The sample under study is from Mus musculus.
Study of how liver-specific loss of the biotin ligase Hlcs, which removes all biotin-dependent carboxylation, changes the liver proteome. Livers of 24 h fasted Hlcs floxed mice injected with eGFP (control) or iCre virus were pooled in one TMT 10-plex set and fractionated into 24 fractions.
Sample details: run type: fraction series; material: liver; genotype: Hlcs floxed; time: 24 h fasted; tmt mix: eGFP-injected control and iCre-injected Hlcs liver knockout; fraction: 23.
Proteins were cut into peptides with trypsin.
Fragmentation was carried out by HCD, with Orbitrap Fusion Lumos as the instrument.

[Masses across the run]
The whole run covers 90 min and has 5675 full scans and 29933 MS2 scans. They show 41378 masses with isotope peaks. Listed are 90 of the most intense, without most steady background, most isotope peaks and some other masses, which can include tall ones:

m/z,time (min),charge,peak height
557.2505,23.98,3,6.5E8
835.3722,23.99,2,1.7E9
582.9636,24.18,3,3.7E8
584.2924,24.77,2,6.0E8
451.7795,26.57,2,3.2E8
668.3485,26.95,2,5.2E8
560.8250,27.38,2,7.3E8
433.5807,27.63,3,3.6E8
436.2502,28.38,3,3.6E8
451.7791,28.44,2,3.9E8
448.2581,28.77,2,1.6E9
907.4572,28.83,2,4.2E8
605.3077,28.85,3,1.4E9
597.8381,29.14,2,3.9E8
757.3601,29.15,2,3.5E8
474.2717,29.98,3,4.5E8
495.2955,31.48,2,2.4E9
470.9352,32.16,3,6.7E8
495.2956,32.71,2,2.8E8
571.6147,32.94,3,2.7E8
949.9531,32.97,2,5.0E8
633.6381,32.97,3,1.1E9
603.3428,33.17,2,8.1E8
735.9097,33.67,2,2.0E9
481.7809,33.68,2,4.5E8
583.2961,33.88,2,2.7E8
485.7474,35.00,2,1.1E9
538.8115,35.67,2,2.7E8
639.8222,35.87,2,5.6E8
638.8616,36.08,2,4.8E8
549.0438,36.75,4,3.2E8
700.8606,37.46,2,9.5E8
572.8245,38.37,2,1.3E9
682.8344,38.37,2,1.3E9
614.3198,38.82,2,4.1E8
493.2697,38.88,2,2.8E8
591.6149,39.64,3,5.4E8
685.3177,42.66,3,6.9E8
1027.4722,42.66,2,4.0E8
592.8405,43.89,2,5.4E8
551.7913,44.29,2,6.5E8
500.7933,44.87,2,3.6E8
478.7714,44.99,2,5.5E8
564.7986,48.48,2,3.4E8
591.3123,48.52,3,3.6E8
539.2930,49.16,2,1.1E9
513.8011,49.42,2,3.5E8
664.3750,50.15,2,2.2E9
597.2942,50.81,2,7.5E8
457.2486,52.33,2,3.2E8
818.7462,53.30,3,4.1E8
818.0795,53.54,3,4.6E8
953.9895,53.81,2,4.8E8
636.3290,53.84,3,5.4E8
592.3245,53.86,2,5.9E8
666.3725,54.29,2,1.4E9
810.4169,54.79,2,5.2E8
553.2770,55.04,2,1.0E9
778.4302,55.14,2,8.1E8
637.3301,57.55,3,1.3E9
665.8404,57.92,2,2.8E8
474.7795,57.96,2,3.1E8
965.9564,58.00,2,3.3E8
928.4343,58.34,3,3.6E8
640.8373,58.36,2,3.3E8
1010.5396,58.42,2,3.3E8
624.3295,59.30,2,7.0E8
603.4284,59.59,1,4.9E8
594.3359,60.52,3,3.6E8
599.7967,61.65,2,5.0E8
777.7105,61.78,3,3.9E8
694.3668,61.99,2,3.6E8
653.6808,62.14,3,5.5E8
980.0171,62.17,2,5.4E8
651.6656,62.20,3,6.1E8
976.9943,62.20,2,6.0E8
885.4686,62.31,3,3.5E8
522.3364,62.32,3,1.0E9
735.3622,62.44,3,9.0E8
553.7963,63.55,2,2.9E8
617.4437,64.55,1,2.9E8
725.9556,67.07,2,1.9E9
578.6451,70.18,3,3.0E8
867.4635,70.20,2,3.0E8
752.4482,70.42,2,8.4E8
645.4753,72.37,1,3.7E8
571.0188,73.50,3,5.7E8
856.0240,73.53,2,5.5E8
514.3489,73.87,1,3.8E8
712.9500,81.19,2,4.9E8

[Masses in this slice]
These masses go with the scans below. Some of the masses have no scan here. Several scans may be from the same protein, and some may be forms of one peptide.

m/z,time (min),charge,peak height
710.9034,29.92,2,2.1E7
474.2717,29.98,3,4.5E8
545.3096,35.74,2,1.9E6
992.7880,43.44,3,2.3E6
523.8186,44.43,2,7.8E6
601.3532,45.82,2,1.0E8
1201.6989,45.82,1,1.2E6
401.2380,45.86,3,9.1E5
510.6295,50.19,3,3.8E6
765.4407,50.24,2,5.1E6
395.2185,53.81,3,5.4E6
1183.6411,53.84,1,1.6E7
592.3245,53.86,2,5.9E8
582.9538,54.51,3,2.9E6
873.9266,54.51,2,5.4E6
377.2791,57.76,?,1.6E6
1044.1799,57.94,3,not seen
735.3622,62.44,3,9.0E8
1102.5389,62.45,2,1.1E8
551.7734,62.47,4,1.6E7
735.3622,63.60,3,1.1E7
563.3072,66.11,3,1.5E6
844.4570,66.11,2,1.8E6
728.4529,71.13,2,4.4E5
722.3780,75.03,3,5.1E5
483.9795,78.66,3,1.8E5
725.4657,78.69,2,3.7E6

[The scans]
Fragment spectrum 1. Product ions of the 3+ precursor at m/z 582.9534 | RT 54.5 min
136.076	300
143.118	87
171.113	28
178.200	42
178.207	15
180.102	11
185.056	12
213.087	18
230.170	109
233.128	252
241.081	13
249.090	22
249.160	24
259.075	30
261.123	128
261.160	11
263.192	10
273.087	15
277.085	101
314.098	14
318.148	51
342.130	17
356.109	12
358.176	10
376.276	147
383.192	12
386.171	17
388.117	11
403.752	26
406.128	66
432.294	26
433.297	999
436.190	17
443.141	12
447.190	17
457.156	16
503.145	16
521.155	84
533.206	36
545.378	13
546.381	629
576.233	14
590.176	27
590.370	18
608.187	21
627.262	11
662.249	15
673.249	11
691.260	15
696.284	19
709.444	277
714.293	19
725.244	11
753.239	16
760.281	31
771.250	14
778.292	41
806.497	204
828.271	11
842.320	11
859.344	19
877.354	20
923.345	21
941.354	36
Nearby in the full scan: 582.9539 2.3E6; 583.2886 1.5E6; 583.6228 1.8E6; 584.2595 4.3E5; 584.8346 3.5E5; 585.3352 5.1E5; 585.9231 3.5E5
Ranked matches:
- GIM(ox)EEDSYPYIGK(tmt) [99%]
Source protein: Pro-cathepsin H (Ctsh, P49935)
Assignments:
- 376.276: y1+ +K(tmt)
- 433.297: y2+ +G
- 546.381: y3+ +I
- 709.444: y4+ +Y
- 806.497: y5+ +P
- 403.752: y5++
- 171.113: b2+ +GI
- 318.148: b3+ +M(ox)
- 447.190: b4+ +E
- 576.233: b5+ +E
- 691.260: b6+ +D
- 778.292: b7+ +S
- 941.354: b8+ +Y
- 383.192: b4-CH4SO+
- 627.262: b6-CH4SO+
- 673.249: b6-H2O+
- 714.293: b7-CH4SO+
- 760.281: b7-H2O+
- 877.354: b8-CH4SO+
- 923.345: b8-H2O+
- 143.118: a2+
- 233.128: int YP-CO
- 249.090: int M(ox)E-CO
- 259.075: int M(ox)E-H2O
- 261.123: int YP
- 277.085: int M(ox)E
- 388.117: int M(ox)EE-H2O
- 406.128: int M(ox)EE
- 521.155: int M(ox)EED
- 136.076: immonium Y
- 230.170: intact tag

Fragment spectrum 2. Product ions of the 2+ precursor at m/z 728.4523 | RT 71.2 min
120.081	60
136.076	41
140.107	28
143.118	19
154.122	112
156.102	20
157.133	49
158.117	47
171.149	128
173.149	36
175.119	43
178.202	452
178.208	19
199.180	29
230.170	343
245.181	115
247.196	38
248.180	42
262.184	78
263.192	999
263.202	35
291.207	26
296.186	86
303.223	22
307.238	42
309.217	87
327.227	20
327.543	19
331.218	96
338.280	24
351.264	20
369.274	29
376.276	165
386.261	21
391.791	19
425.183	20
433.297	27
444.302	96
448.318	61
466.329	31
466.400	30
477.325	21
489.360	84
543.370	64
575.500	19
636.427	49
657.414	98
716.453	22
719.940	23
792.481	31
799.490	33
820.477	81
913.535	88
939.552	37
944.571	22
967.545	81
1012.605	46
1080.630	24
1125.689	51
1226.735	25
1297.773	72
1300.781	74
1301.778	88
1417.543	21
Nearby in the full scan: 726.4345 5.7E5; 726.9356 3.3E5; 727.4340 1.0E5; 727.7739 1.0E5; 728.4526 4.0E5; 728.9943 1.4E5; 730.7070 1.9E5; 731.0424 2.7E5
Ranked matches:
- (tmt)-TLVNYFLK(tmt) [99%]
Source protein: Lysosomal alpha-mannosidase (Man2b1, O09159)
Assignments:
- 376.276: y1+ +K(tmt)
- 489.360: y2+ +L
- 636.427: y3+ +F
- 799.490: y4+ +Y
- 913.535: y5+ +N
- 1012.605: y6+ +V
- 1125.689: y7+ +L
- 331.218: b1+ +(tmt)-T
- 444.302: b2+ +L
- 543.370: b3+ +V
- 657.414: b4+ +N
- 820.477: b5+ +Y
- 967.545: b6+ +F
- 1080.630: b7+ +L
- 303.223: a1+
- 792.481: a5+
- 939.552: a6+
- 719.940: precursor-NH3++
- 425.183: int NYF
- 120.081: immonium F
- 136.076: immonium Y
- 230.170: intact tag

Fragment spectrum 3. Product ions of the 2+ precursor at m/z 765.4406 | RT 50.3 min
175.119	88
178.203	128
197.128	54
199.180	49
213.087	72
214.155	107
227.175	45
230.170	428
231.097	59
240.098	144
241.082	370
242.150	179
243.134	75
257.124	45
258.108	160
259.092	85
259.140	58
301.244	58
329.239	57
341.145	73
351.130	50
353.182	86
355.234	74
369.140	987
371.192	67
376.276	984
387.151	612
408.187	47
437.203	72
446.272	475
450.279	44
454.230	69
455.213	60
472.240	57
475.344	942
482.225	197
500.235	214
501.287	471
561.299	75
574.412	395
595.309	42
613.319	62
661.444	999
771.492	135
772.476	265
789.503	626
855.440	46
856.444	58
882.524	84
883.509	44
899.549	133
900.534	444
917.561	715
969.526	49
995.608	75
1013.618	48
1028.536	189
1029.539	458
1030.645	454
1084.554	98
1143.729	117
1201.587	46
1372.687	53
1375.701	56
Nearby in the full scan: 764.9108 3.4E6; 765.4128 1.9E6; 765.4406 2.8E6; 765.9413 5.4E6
Ranked matches:
- EEQLLQQSVVK(tmt) [99%]
Source protein: Phosducin-like protein 3 (Pdcl3, Q8BVF2)
Assignments:
- 376.276: y1+ +K(tmt)
- 475.344: y2+ +V
- 574.412: y3+ +V
- 661.444: y4+ +S
- 789.503: y5+ +Q
- 917.561: y6+ +Q
- 1030.645: y7+ +L
- 1143.729: y8+ +L
- 259.092: b2+ +EE
- 387.151: b3+ +Q
- 500.235: b4+ +L
- 613.319: b5+ +L
- 771.492: y5-H2O+
- 772.476: y5-NH3+
- 899.549: y6-H2O+
- 900.534: y6-NH3+
- 450.279: y6-H2O++
- 1013.618: y7-NH3+
- 241.082: b2-H2O+
- 369.140: b3-H2O+
- 482.225: b4-H2O+
- 595.309: b5-H2O+
- 231.097: a2+
- 472.240: a4+
- 199.180: int LL-CO
- 214.155: int QL-CO
- 227.175: int LL
- 240.098: int EQ-H2O
- 242.150: int QL
- 257.124: int QQ
- 258.108: int EQ
- 353.182: int EQL-H2O
- 355.234: int QLL
- 371.192: int EQL
- 230.170: intact tag

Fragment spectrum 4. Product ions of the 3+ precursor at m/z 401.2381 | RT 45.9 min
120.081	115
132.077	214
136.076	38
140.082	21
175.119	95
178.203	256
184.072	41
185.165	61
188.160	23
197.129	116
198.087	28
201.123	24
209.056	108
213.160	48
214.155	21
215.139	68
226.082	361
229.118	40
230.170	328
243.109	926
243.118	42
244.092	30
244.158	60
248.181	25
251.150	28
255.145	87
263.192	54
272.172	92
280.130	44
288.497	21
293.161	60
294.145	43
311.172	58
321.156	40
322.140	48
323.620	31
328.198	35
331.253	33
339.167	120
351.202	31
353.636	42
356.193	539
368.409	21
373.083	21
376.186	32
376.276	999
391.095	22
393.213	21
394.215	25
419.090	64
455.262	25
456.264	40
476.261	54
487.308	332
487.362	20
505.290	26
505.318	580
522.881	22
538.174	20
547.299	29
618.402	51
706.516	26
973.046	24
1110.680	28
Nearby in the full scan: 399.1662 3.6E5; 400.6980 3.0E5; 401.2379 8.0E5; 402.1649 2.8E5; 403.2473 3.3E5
Ranked matches:
- NQLVEIEK(tmt) [99%]
Source protein: Haptoglobin (Hp, Q61646)
Assignments:
- 376.276: y1+ +K(tmt)
- 505.318: y2+ +E
- 618.402: y3+ +I
- 243.109: b2+ +NQ
- 356.193: b3+ +L
- 455.262: b4+ +V
- 487.308: y2-H2O+
- 244.158: y2-H2O++
- 226.082: b2-NH3+
- 339.167: b3-NH3+
- 328.198: a3+
- 185.165: int LV-CO
- 201.123: int VE-CO
- 213.160: int LV
- 229.118: int VE
- 230.170: intact tag

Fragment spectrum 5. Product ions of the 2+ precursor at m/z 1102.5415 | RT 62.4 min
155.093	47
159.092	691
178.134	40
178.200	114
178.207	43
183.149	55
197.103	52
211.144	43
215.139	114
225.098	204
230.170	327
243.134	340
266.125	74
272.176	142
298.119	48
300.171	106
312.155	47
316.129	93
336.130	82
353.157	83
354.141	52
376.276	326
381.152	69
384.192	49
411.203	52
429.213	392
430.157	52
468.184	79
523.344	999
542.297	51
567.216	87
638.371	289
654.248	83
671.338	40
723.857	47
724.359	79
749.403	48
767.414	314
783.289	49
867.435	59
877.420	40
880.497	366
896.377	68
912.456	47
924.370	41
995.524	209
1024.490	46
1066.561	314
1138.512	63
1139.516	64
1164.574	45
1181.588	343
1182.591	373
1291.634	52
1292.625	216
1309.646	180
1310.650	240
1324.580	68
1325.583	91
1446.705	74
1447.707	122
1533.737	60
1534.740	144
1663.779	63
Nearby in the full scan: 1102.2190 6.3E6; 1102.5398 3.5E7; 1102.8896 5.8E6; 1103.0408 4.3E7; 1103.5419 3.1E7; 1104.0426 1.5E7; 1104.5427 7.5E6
Ranked matches:
- IEWLESHQDADIEDFK(tmt) [99%]
Source protein: Endoplasmic reticulum chaperone BiP (Hspa5, P20029)
Assignments:
- 376.276: y1+ +K(tmt)
- 523.344: y2+ +F
- 638.371: y3+ +D
- 767.414: y4+ +E
- 880.497: y5+ +I
- 995.524: y6+ +D
- 1066.561: y7+ +A
- 1181.588: y8+ +D
- 1309.646: y9+ +Q
- 1446.705: y10+ +H
- 723.857: y10++
- 1533.737: y11+ +S
- 243.134: b2+ +IE
- 429.213: b3+ +W
- 542.297: b4+ +L
- 671.338: b5+ +E
- 1138.512: b9+
- 1324.580: b11+ +AD
- 749.403: y4-H2O+
- 1291.634: y9-H2O+
- 1292.625: y9-NH3+
- 411.203: b3-H2O+
- 877.420: b7-H2O+
- 215.139: a2+
- 197.103: int SH-CO
- 225.098: int SH
- 266.125: int HQ
- 272.176: int WL-CO
- 298.119: int EW-H2O
- 300.171: int WL
- 316.129: int EW
- 336.130: int ESH-H2O
- 353.157: int SHQ
- 354.141: int ESH
- 381.152: int HQD
- 430.157: int QDAD
- 468.184: int SHQD
- 159.092: immonium W
- 230.170: intact tag
- 724.359: y10++ iso1
- 1139.516: b9+ iso1
- 1182.591: y8+ iso1
- 1310.650: y9+ iso1
- 1325.583: b11+ iso1
- 1447.707: y10+ iso1

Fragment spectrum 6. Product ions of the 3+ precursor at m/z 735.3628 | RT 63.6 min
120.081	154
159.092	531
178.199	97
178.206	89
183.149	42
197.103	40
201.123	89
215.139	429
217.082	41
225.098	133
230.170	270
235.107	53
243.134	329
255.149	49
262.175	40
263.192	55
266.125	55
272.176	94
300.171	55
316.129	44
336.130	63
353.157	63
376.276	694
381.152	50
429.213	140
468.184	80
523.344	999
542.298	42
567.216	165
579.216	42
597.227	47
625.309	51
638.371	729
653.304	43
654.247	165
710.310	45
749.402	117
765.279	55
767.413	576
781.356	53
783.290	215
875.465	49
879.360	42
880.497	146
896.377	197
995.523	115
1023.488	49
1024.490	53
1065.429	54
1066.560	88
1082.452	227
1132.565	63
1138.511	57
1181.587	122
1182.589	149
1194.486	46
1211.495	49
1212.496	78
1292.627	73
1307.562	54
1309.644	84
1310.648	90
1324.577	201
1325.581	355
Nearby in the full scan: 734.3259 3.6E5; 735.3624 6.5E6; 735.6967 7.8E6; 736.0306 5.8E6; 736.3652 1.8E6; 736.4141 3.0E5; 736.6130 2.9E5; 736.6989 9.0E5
The same neutral mass as scan 5, in a different charge state. The peaks in common include that scan's y2+, y3+, y4+, y5+, y6+, y7+, y8+ and y9+.
Ranked matches:
- IEWLESHQDADIEDFK(tmt) [99%]
Source protein: Endoplasmic reticulum chaperone BiP (Hspa5, P20029)
Assignments:
- 376.276: y1+ +K(tmt)
- 523.344: y2+ +F
- 262.175: y2++
- 638.371: y3+ +D
- 767.413: y4+ +E
- 880.497: y5+ +I
- 995.523: y6+ +D
- 1066.560: y7+ +A
- 1181.587: y8+ +D
- 1309.644: y9+ +Q
- 243.134: b2+ +IE
- 429.213: b3+ +W
- 542.298: b4+ +L
- 1023.488: b8+
- 1138.511: b9+ +D
- 1324.577: b11+ +AD
- 749.402: y4-H2O+
- 1292.627: y9-NH3+
- 1307.562: b11-NH3+
- 215.139: a2+
- 197.103: int SH-CO
- 217.082: int ES
- 225.098: int SH
- 266.125: int HQ
- 272.176: int WL-CO
- 300.171: int WL
- 316.129: int EW
- 353.157: int SHQ
- 381.152: int HQD
- 468.184: int SHQD
- 120.081: immonium F
- 159.092: immonium W
- 230.170: intact tag
- 1024.490: b8+ iso1
- 1182.589: y8+ iso1
- 1310.648: y9+ iso1

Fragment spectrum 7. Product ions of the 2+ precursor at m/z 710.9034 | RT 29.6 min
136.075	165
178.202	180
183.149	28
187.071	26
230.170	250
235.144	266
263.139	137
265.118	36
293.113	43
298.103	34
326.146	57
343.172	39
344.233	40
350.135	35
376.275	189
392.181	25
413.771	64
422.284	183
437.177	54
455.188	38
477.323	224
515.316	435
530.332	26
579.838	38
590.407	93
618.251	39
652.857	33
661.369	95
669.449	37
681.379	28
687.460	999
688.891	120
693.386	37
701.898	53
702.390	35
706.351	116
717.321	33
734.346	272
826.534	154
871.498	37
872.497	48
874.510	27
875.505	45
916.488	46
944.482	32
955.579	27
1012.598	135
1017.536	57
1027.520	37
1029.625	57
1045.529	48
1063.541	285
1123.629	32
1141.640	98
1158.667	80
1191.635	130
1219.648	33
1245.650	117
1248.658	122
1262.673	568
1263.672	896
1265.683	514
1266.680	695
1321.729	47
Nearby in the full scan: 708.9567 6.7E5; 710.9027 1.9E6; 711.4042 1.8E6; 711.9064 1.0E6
Ranked matches:
- VYEGERPLTK(tmt) [99%]
Source protein: Endoplasmic reticulum chaperone BiP (Hspa5, P20029)
Assignments:
- 376.275: y1+ +K(tmt)
- 477.323: y2+ +T
- 590.407: y3+ +L
- 687.460: y4+ +P
- 422.284: y5++ +R
- 1029.625: y7+ +GE
- 515.316: y7++
- 1158.667: y8+ +E
- 579.838: y8++
- 1321.729: y9+ +Y
- 661.369: y9++
- 263.139: b2+ +VY
- 392.181: b3+ +E
- 734.346: b6+ +GER
- 944.482: b8+ +PL
- 1045.529: b9+ +T
- 669.449: y4-H2O+
- 826.534: y5-NH3+
- 413.771: y5-NH3++
- 955.579: y6-NH3+
- 1012.598: y7-NH3+
- 1141.640: y8-NH3+
- 652.857: y9-NH3++
- 717.321: b6-NH3+
- 1027.520: b9-H2O+
- 235.144: a2+
- 706.351: a6+
- 916.488: a8+
- 1017.536: a9+
- 701.898: precursor-H2O++
- 702.390: precursor-NH3++
- 187.071: int EG
- 265.118: int YE-CO
- 293.113: int YE
- 343.172: int GER
- 350.135: int YEG
- 136.075: immonium Y
- 230.170: intact tag

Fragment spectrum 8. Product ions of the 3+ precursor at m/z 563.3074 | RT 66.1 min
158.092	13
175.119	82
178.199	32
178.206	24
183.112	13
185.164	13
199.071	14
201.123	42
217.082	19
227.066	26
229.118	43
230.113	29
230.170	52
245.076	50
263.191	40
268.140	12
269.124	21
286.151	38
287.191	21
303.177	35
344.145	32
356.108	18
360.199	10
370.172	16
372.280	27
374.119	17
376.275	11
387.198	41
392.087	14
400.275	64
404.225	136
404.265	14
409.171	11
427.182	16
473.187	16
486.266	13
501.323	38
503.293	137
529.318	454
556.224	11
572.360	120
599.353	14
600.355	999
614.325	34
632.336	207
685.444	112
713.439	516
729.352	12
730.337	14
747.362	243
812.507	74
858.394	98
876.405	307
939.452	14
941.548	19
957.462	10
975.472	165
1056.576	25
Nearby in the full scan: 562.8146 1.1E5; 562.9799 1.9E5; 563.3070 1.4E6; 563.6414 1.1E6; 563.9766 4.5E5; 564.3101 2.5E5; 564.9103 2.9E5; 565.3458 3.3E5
Ranked matches:
- (tmt)-GLEAIVEDEVTQR [99%]
Source protein: Glycerol-3-phosphate acyltransferase 3 (Gpat3, Q8C0N2)
Assignments:
- 175.119: y1+ +R
- 303.177: y2+ +Q
- 404.225: y3+ +T
- 503.293: y4+ +V
- 632.336: y5+ +E
- 747.362: y6+ +D
- 876.405: y7+ +E
- 975.472: y8+ +V
- 287.191: b1+ +(tmt)-G
- 400.275: b2+ +L
- 529.318: b3+ +E
- 600.355: b4+ +A
- 713.439: b5+ +I
- 812.507: b6+ +V
- 941.548: b7+ +E
- 1056.576: b8+ +D
- 158.092: y1-NH3+
- 286.151: y2-NH3+
- 387.198: y3-NH3+
- 486.266: y4-NH3+
- 614.325: y5-H2O+
- 729.352: y6-H2O+
- 730.337: y6-NH3+
- 858.394: y7-H2O+
- 957.462: y8-H2O+
- 372.280: a2+
- 501.323: a3+
- 572.360: a4+
- 685.444: a5+
- 183.112: int VT-H2O
- 201.123: int VT
- 217.082: int ED-CO
- 227.066: int ED-H2O
- 229.118: int VE
- 230.113: int TQ
- 245.076: int ED
- 344.145: int VED
- 356.108: int EDE-H2O
- 374.119: int EDE
- 473.187: int VEDE
- 230.170: intact tag

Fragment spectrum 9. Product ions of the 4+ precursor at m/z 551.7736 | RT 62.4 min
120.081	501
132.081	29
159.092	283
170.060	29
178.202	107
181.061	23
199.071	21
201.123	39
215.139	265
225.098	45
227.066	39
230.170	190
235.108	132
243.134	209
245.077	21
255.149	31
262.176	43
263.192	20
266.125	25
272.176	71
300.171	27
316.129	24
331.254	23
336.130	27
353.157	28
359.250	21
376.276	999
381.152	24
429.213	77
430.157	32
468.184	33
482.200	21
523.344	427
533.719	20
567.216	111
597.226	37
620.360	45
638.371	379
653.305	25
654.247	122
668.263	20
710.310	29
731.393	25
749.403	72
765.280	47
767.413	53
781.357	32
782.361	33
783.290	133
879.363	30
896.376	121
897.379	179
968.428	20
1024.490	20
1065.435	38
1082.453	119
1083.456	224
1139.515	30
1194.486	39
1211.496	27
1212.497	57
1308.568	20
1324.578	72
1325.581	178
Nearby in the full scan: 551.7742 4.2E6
The same neutral mass as scan 6, at another charge. The peaks in common include scan 6's b2+, b3+, b11+, y1+, y2+, y2++, y3+ and y4+.
Ranked matches:
- IEWLESHQDADIEDFK(tmt) [90%]
Source protein: Endoplasmic reticulum chaperone BiP (Hspa5, P20029)
Assignments:
- 376.276: y1+ +K(tmt)
- 523.344: y2+ +F
- 262.176: y2++
- 638.371: y3+ +D
- 767.413: y4+ +E
- 243.134: b2+ +IE
- 429.213: b3+ +W
- 1324.578: b11+
- 359.250: y1-NH3+
- 620.360: y3-H2O+
- 749.403: y4-H2O+
- 215.139: a2+
- 225.098: int SH
- 227.066: int ED-H2O
- 245.077: int ED
- 266.125: int HQ
- 272.176: int WL-CO
- 300.171: int WL
- 316.129: int EW
- 353.157: int SHQ
- 381.152: int HQD
- 430.157: int QDAD
- 468.184: int SHQD
- 482.200: int ESHQ
- 120.081: immonium F
- 159.092: immonium W
- 230.170: intact tag

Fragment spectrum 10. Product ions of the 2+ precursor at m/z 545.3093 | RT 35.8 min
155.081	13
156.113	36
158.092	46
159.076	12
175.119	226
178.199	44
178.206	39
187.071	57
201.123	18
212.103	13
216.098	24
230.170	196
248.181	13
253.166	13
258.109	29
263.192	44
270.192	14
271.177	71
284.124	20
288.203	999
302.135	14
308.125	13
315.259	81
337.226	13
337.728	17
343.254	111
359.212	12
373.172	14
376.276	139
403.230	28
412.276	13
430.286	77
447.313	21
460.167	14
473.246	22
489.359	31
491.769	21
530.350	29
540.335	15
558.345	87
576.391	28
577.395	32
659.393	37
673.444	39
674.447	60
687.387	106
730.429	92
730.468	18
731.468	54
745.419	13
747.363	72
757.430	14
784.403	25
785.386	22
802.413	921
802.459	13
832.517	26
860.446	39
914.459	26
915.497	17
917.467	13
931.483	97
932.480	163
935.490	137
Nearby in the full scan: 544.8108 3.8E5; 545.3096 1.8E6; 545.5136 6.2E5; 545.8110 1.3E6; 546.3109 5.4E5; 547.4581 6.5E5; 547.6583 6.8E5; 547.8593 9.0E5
Ranked matches:
- (tmt)-LSQEDIR [90%]
Source protein: Cytochrome P450 4V2 (Cyp4v2, Q9DBW0) (or a close relative)
Assignments:
- 175.119: y1+ +R
- 288.203: y2+ +I
- 403.230: y3+ +D
- 747.363: y6+ +SQE
- 343.254: b1+ +(tmt)-L
- 430.286: b2+ +S
- 558.345: b3+ +Q
- 687.387: b4+ +E
- 802.413: b5+ +D
- 915.497: b6+ +I
- 158.092: y1-NH3+
- 270.192: y2-H2O+
- 271.177: y2-NH3+
- 412.276: b2-H2O+
- 540.335: b3-H2O+
- 784.403: b5-H2O+
- 785.386: b5-NH3+
- 315.259: a1+
- 530.350: a3+
- 659.393: a4+
- 216.098: int SQ
- 258.109: int QE
- 460.167: int SQED
- 230.170: intact tag

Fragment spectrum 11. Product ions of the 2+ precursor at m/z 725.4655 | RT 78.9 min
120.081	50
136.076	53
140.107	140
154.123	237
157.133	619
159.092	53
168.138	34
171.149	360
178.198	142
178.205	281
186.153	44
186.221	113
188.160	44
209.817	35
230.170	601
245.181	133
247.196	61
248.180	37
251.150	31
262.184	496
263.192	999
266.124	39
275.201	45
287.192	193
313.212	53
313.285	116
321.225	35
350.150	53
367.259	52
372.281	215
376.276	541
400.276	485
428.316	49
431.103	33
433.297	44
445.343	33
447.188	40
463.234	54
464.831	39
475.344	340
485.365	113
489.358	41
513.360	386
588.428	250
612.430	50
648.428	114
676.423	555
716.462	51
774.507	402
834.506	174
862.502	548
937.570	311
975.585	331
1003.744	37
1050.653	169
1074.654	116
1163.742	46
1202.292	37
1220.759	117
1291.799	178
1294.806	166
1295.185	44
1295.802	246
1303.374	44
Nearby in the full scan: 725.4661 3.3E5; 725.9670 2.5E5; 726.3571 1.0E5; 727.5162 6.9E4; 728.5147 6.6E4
Ranked matches:
- (tmt)-GLLYWIVK(tmt) [99%]
Source protein: Pro-cathepsin H (Ctsh, P49935)
Assignments:
- 376.276: y1+ +K(tmt)
- 475.344: y2+ +V
- 588.428: y3+ +I
- 774.507: y4+ +W
- 937.570: y5+ +Y
- 1050.653: y6+ +L
- 1163.742: y7+ +L
- 287.192: b1+ +(tmt)-G
- 400.276: b2+ +L
- 513.360: b3+ +L
- 676.423: b4+ +Y
- 862.502: b5+ +W
- 975.585: b6+ +I
- 1074.654: b7+ +V
- 372.281: a2+
- 485.365: a3+
- 648.428: a4+
- 834.506: a5+
- 716.462: precursor-H2O++
- 350.150: int YW
- 463.234: int LYW
- 136.076: immonium Y
- 159.092: immonium W
- 230.170: intact tag

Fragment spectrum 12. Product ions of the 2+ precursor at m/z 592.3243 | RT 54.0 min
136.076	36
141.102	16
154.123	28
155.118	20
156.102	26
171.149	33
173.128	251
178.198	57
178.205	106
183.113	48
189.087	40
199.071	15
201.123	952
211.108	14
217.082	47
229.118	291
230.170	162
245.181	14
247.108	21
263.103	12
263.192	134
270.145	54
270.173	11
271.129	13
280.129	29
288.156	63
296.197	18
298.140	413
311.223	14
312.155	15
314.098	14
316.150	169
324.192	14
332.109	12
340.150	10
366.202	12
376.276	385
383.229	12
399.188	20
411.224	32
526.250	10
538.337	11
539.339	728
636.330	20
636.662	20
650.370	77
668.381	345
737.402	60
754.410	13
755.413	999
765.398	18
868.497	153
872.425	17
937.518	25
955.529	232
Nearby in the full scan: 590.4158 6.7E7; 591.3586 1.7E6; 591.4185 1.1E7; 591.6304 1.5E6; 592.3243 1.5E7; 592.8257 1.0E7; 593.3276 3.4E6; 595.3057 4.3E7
Ranked matches:
- DISLSEYK(tmt) [99%]
Source protein: Peroxiredoxin-1 (Prdx1, P35700)
Assignments:
- 376.276: y1+ +K(tmt)
- 539.339: y2+ +Y
- 668.381: y3+ +E
- 755.413: y4+ +S
- 868.497: y5+ +L
- 955.529: y6+ +S
- 229.118: b2+ +DI
- 316.150: b3+ +S
- 650.370: y3-H2O+
- 737.402: y4-H2O+
- 937.518: y6-H2O+
- 211.108: b2-H2O+
- 298.140: b3-H2O+
- 411.224: b4-H2O+
- 201.123: a2+
- 288.156: a3+
- 189.087: int SE-CO
- 199.071: int SE-H2O
- 217.082: int SE
- 136.076: immonium Y
- 230.170: intact tag

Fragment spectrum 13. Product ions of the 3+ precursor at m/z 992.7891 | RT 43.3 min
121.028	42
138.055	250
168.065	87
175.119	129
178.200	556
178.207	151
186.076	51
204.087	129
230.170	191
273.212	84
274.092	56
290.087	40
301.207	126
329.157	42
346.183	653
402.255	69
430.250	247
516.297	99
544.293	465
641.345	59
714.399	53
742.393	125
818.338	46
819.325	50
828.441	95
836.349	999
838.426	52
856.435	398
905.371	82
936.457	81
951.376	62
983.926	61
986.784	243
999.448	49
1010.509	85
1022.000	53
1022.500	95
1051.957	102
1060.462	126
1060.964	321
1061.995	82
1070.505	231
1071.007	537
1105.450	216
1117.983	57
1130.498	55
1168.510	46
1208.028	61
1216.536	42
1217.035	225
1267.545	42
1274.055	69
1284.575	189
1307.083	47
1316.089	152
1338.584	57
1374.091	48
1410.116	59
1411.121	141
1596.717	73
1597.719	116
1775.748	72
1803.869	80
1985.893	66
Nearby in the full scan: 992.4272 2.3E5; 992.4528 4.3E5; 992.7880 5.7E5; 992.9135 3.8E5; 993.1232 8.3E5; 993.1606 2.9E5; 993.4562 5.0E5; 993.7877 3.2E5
Ranked matches: unidentified

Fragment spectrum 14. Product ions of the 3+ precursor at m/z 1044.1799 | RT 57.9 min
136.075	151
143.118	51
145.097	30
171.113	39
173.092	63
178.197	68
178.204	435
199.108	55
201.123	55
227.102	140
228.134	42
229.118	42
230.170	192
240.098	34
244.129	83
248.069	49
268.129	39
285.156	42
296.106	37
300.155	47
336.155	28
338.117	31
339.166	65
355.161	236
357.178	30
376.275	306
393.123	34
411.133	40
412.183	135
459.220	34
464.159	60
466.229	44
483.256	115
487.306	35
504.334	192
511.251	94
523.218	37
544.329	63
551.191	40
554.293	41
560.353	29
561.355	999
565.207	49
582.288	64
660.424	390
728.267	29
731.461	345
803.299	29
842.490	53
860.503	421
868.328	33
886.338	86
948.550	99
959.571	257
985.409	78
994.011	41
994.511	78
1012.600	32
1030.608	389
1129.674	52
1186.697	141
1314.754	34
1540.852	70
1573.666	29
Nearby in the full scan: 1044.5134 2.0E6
Ranked matches:
- TAYSC(cam)YGTVSSLNGEPEQGVAVEAVGQK(tmt) [99%]
Source protein: BOS complex subunit NOMO1 (Nomo1, Q6GQT9)
Assignments:
- 376.275: y1+ +K(tmt)
- 504.334: y2+ +Q
- 561.355: y3+ +G
- 660.424: y4+ +V
- 731.461: y5+ +A
- 860.503: y6+ +E
- 959.571: y7+ +V
- 1030.608: y8+ +A
- 1129.674: y9+ +V
- 1186.697: y10+ +G
- 1314.754: y11+ +Q
- 1540.852: y13+ +PE
- 173.092: b2+ +TA
- 336.155: b3+ +Y
- 803.299: b7+
- 487.306: y2-NH3+
- 544.329: y3-NH3+
- 842.490: y6-H2O+
- 1012.600: y8-H2O+
- 565.207: b5-H2O+
- 728.267: b6-H2O+
- 886.338: b8-H2O+
- 985.409: b9-H2O+
- 145.097: a2+
- 143.118: int VA-CO
- 171.113: int VA
- 199.108: int EP-CO
- 201.123: int TV
- 227.102: int EP
- 228.134: int LN
- 229.118: int VE
- 248.069: int SC(cam)
- 285.156: int LNG
- 300.155: int AVE
- 355.161: int PEQ
- 357.178: int EAVG
- 393.123: int YSC(cam)-H2O
- 411.133: int YSC(cam)
- 412.183: int PEQG
- 511.251: int PEQGV
- 582.288: int PEQGVA
- 136.075: immonium Y
- 230.170: intact tag

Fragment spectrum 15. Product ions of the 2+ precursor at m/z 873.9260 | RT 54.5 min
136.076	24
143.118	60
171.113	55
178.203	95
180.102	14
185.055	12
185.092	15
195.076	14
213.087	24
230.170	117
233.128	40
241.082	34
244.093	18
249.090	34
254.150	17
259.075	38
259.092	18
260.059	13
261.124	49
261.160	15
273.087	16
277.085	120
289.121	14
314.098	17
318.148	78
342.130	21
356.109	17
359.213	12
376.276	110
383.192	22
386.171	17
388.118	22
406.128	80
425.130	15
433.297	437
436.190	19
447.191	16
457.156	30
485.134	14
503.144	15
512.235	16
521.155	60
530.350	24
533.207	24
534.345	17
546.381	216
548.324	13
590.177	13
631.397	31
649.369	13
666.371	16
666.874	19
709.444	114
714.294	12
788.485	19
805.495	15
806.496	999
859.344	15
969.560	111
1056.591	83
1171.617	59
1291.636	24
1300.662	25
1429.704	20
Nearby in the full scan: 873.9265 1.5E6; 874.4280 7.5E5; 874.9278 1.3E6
The same neutral mass as scan 1, at another charge and at about the same time. Shared peaks include that scan's b2+, b3+, b4+, y1+, y2+, y3+, y4+ and y5+.
Ranked matches:
- GIM(ox)EEDSYPYIGK(tmt) [99%]
Source protein: Pro-cathepsin H (Ctsh, P49935)
Assignments:
- 376.276: y1+ +K(tmt)
- 433.297: y2+ +G
- 546.381: y3+ +I
- 709.444: y4+ +Y
- 806.496: y5+ +P
- 969.560: y6+ +Y
- 1056.591: y7+ +S
- 1171.617: y8+ +D
- 1300.662: y9+ +E
- 1429.704: y10+ +E
- 171.113: b2+ +GI
- 318.148: b3+ +M(ox)
- 447.191: b4+ +E
- 254.150: b3-CH4SO+
- 383.192: b4-CH4SO+
- 512.235: b5-CH4SO+
- 714.294: b7-CH4SO+
- 143.118: a2+
- 233.128: int YP-CO
- 241.082: int EE-H2O
- 249.090: int M(ox)E-CO
- 259.075: int M(ox)E-H2O
- 259.092: int EE
- 261.124: int YP
- 277.085: int M(ox)E
- 388.118: int M(ox)EE-H2O
- 406.128: int M(ox)EE
- 521.155: int M(ox)EED
- 136.076: immonium Y
- 230.170: intact tag

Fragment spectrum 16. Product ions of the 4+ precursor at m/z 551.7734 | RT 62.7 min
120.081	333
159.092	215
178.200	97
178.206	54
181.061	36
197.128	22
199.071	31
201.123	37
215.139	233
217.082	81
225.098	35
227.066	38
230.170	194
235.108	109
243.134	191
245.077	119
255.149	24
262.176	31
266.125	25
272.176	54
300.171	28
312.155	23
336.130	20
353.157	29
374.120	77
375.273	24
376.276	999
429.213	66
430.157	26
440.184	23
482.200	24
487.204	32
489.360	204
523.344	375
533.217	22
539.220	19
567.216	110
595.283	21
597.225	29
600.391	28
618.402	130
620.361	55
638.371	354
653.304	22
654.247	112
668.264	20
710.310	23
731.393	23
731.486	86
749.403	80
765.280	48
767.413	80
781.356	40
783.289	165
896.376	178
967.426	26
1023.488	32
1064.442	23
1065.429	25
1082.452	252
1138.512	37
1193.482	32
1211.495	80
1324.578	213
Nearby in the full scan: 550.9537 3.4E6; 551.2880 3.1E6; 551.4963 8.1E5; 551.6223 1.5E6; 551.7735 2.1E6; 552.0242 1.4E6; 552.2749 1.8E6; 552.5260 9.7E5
Same precursor as scan 9 and at about the same time. Recurring here: that scan's b2+, b3+, b11+, y1+, y2+, y2++, y3+ and y4+.
Ranked matches:
- IEWLESHQDADIEDFK(tmt) [99%]
Source protein: Endoplasmic reticulum chaperone BiP (Hspa5, P20029)
Assignments:
- 376.276: y1+ +K(tmt)
- 523.344: y2+ +F
- 262.176: y2++
- 638.371: y3+ +D
- 767.413: y4+ +E
- 243.134: b2+ +IE
- 429.213: b3+ +W
- 1023.488: b8+
- 1138.512: b9+ +D
- 1324.578: b11+ +AD
- 620.361: y3-H2O+
- 749.403: y4-H2O+
- 215.139: a2+
- 199.071: int ES-H2O
- 217.082: int ES
- 225.098: int SH
- 227.066: int ED-H2O
- 245.077: int ED
- 266.125: int HQ
- 272.176: int WL-CO
- 300.171: int WL
- 353.157: int SHQ
- 430.157: int QDAD
- 482.200: int ESHQ
- 120.081: immonium F
- 159.092: immonium W
- 230.170: intact tag

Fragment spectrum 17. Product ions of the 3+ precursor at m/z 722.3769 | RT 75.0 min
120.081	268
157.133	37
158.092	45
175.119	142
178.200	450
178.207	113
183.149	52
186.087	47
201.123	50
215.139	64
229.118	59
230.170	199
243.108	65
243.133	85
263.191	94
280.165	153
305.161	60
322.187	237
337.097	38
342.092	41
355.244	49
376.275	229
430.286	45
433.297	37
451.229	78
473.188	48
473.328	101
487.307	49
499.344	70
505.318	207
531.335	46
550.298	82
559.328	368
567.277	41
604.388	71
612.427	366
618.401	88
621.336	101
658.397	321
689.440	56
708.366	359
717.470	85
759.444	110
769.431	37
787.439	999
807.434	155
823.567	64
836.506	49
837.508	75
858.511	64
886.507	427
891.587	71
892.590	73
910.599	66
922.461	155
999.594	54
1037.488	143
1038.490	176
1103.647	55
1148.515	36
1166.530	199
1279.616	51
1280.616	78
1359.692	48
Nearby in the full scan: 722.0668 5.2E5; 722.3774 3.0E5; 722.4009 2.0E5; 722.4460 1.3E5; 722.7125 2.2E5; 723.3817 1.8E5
Ranked matches:
- (tmt)-SLEVEVLEDDVSAVEFR [99%]
Source protein: BOS complex subunit NOMO1 (Nomo1, Q6GQT9)
Assignments:
- 175.119: y1+ +R
- 322.187: y2+ +F
- 451.229: y3+ +E
- 550.298: y4+ +V
- 621.336: y5+ +A
- 708.366: y6+ +S
- 807.434: y7+ +V
- 922.461: y8+ +D
- 1037.488: y9+ +D
- 1166.530: y10+ +E
- 1279.616: y11+ +L
- 430.286: b2+ +(tmt)-SL
- 559.328: b3+ +E
- 658.397: b4+ +V
- 787.439: b5+ +E
- 886.507: b6+ +V
- 999.594: b7+ +L
- 158.092: y1-NH3+
- 305.161: y2-NH3+
- 1148.515: y10-H2O+
- 769.431: b5-H2O+
- 531.335: a3+
- 759.444: a5+
- 858.511: a6+
- 201.123: int EV-CO
- 215.139: int LE-CO
- 229.118: int EV
- 243.133: int LE
- 473.188: int LEDD
- 120.081: immonium F
- 230.170: intact tag
- 1038.490: y9+ iso1
- 1280.616: y11+ iso1

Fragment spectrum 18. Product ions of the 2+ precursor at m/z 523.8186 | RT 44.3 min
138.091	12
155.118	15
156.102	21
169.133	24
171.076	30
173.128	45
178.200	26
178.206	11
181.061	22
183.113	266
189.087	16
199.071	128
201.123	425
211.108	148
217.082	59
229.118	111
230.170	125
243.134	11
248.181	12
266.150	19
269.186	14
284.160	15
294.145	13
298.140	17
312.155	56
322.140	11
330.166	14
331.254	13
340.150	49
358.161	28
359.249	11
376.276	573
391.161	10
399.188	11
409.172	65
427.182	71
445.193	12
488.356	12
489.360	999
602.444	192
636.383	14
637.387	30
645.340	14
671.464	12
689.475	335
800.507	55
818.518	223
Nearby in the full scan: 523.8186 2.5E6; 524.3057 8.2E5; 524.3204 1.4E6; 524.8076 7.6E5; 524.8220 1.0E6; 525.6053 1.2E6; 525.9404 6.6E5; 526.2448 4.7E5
Ranked matches:
- EVESILK(tmt) [50%]
- EVESLIK(tmt) [50%]
I/L variants: identical fragment masses.
Source protein: BCL2/adenovirus E1B 19 kDa protein-interacting protein 3 (Bnip3, O55003)
Assignments, assuming the first:
- 376.276: y1+ +K(tmt)
- 489.360: y2+ +L
- 602.444: y3+ +I
- 689.475: y4+ +S
- 818.518: y5+ +E
- 229.118: b2+ +EV
- 358.161: b3+ +E
- 445.193: b4+ +S
- 359.249: y1-NH3+
- 671.464: y4-H2O+
- 800.507: y5-H2O+
- 211.108: b2-H2O+
- 340.150: b3-H2O+
- 427.182: b4-H2O+
- 201.123: a2+
- 330.166: a3+
- 189.087: int ES-CO
- 199.071: int ES-H2O
- 217.082: int ES
- 230.170: intact tag

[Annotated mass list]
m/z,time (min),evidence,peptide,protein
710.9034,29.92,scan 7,VYEGERPLTK(tmt),Hspa5
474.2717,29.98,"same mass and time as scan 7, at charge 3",VYEGERPLTK(tmt),Hspa5
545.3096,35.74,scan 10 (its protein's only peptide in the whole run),(tmt)-LSQEDIR,Cyp4v2 (or a close relative) (rests on one peptide)
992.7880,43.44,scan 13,unknown,-
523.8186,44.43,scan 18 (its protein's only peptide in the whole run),EVESILK(tmt) (I or L uncertain),Bnip3 (rests on one peptide)
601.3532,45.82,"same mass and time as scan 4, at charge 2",NQLVEIEK(tmt),Hp
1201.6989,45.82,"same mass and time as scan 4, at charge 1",NQLVEIEK(tmt),Hp
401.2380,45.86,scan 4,NQLVEIEK(tmt),Hp
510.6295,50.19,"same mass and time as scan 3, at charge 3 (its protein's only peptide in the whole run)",EEQLLQQSVVK(tmt),Pdcl3 (rests on one peptide)
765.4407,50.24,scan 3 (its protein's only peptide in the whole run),EEQLLQQSVVK(tmt),Pdcl3 (rests on one peptide)
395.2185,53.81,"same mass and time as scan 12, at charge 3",DISLSEYK(tmt),Prdx1
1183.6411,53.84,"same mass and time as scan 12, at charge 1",DISLSEYK(tmt),Prdx1
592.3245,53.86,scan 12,DISLSEYK(tmt),Prdx1
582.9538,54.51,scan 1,GIM(ox)EEDSYPYIGK(tmt),Ctsh
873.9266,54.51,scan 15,GIM(ox)EEDSYPYIGK(tmt),Ctsh
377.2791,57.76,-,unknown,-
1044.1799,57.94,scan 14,TAYSC(cam)YGTVSSLNGEPEQGVAVEAVGQK(tmt),Nomo1
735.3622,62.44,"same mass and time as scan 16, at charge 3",IEWLESHQDADIEDFK(tmt),Hspa5
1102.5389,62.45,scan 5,IEWLESHQDADIEDFK(tmt),Hspa5
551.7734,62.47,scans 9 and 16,IEWLESHQDADIEDFK(tmt),Hspa5
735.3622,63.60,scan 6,IEWLESHQDADIEDFK(tmt),Hspa5
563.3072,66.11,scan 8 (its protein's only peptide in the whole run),(tmt)-GLEAIVEDEVTQR,Gpat3 (rests on one peptide)
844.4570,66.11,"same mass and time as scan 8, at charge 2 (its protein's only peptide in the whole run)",(tmt)-GLEAIVEDEVTQR,Gpat3 (rests on one peptide)
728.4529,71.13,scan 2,(tmt)-TLVNYFLK(tmt),Man2b1
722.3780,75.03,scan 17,(tmt)-SLEVEVLEDDVSAVEFR,Nomo1
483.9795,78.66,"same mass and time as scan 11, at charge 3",(tmt)-GLLYWIVK(tmt),Ctsh
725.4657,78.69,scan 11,(tmt)-GLLYWIVK(tmt),Ctsh

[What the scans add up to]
- Scans 1, 11 and 15: 2 peptides of Pro-cathepsin H (Ctsh, P49935). These scans cover residues 196-208 and 291-298 of its 333 residues.
- Scans 5, 6, 7, 9 and 16: 2 peptides of Endoplasmic reticulum chaperone BiP (Hspa5, P20029). These scans cover residues 466-475 and 603-618 of its 655 residues.
- Scans 14 and 17: 2 peptides of BOS complex subunit NOMO1 (Nomo1, Q6GQT9). These scans cover residues 562-578 and 951-978 of its 1214 residues.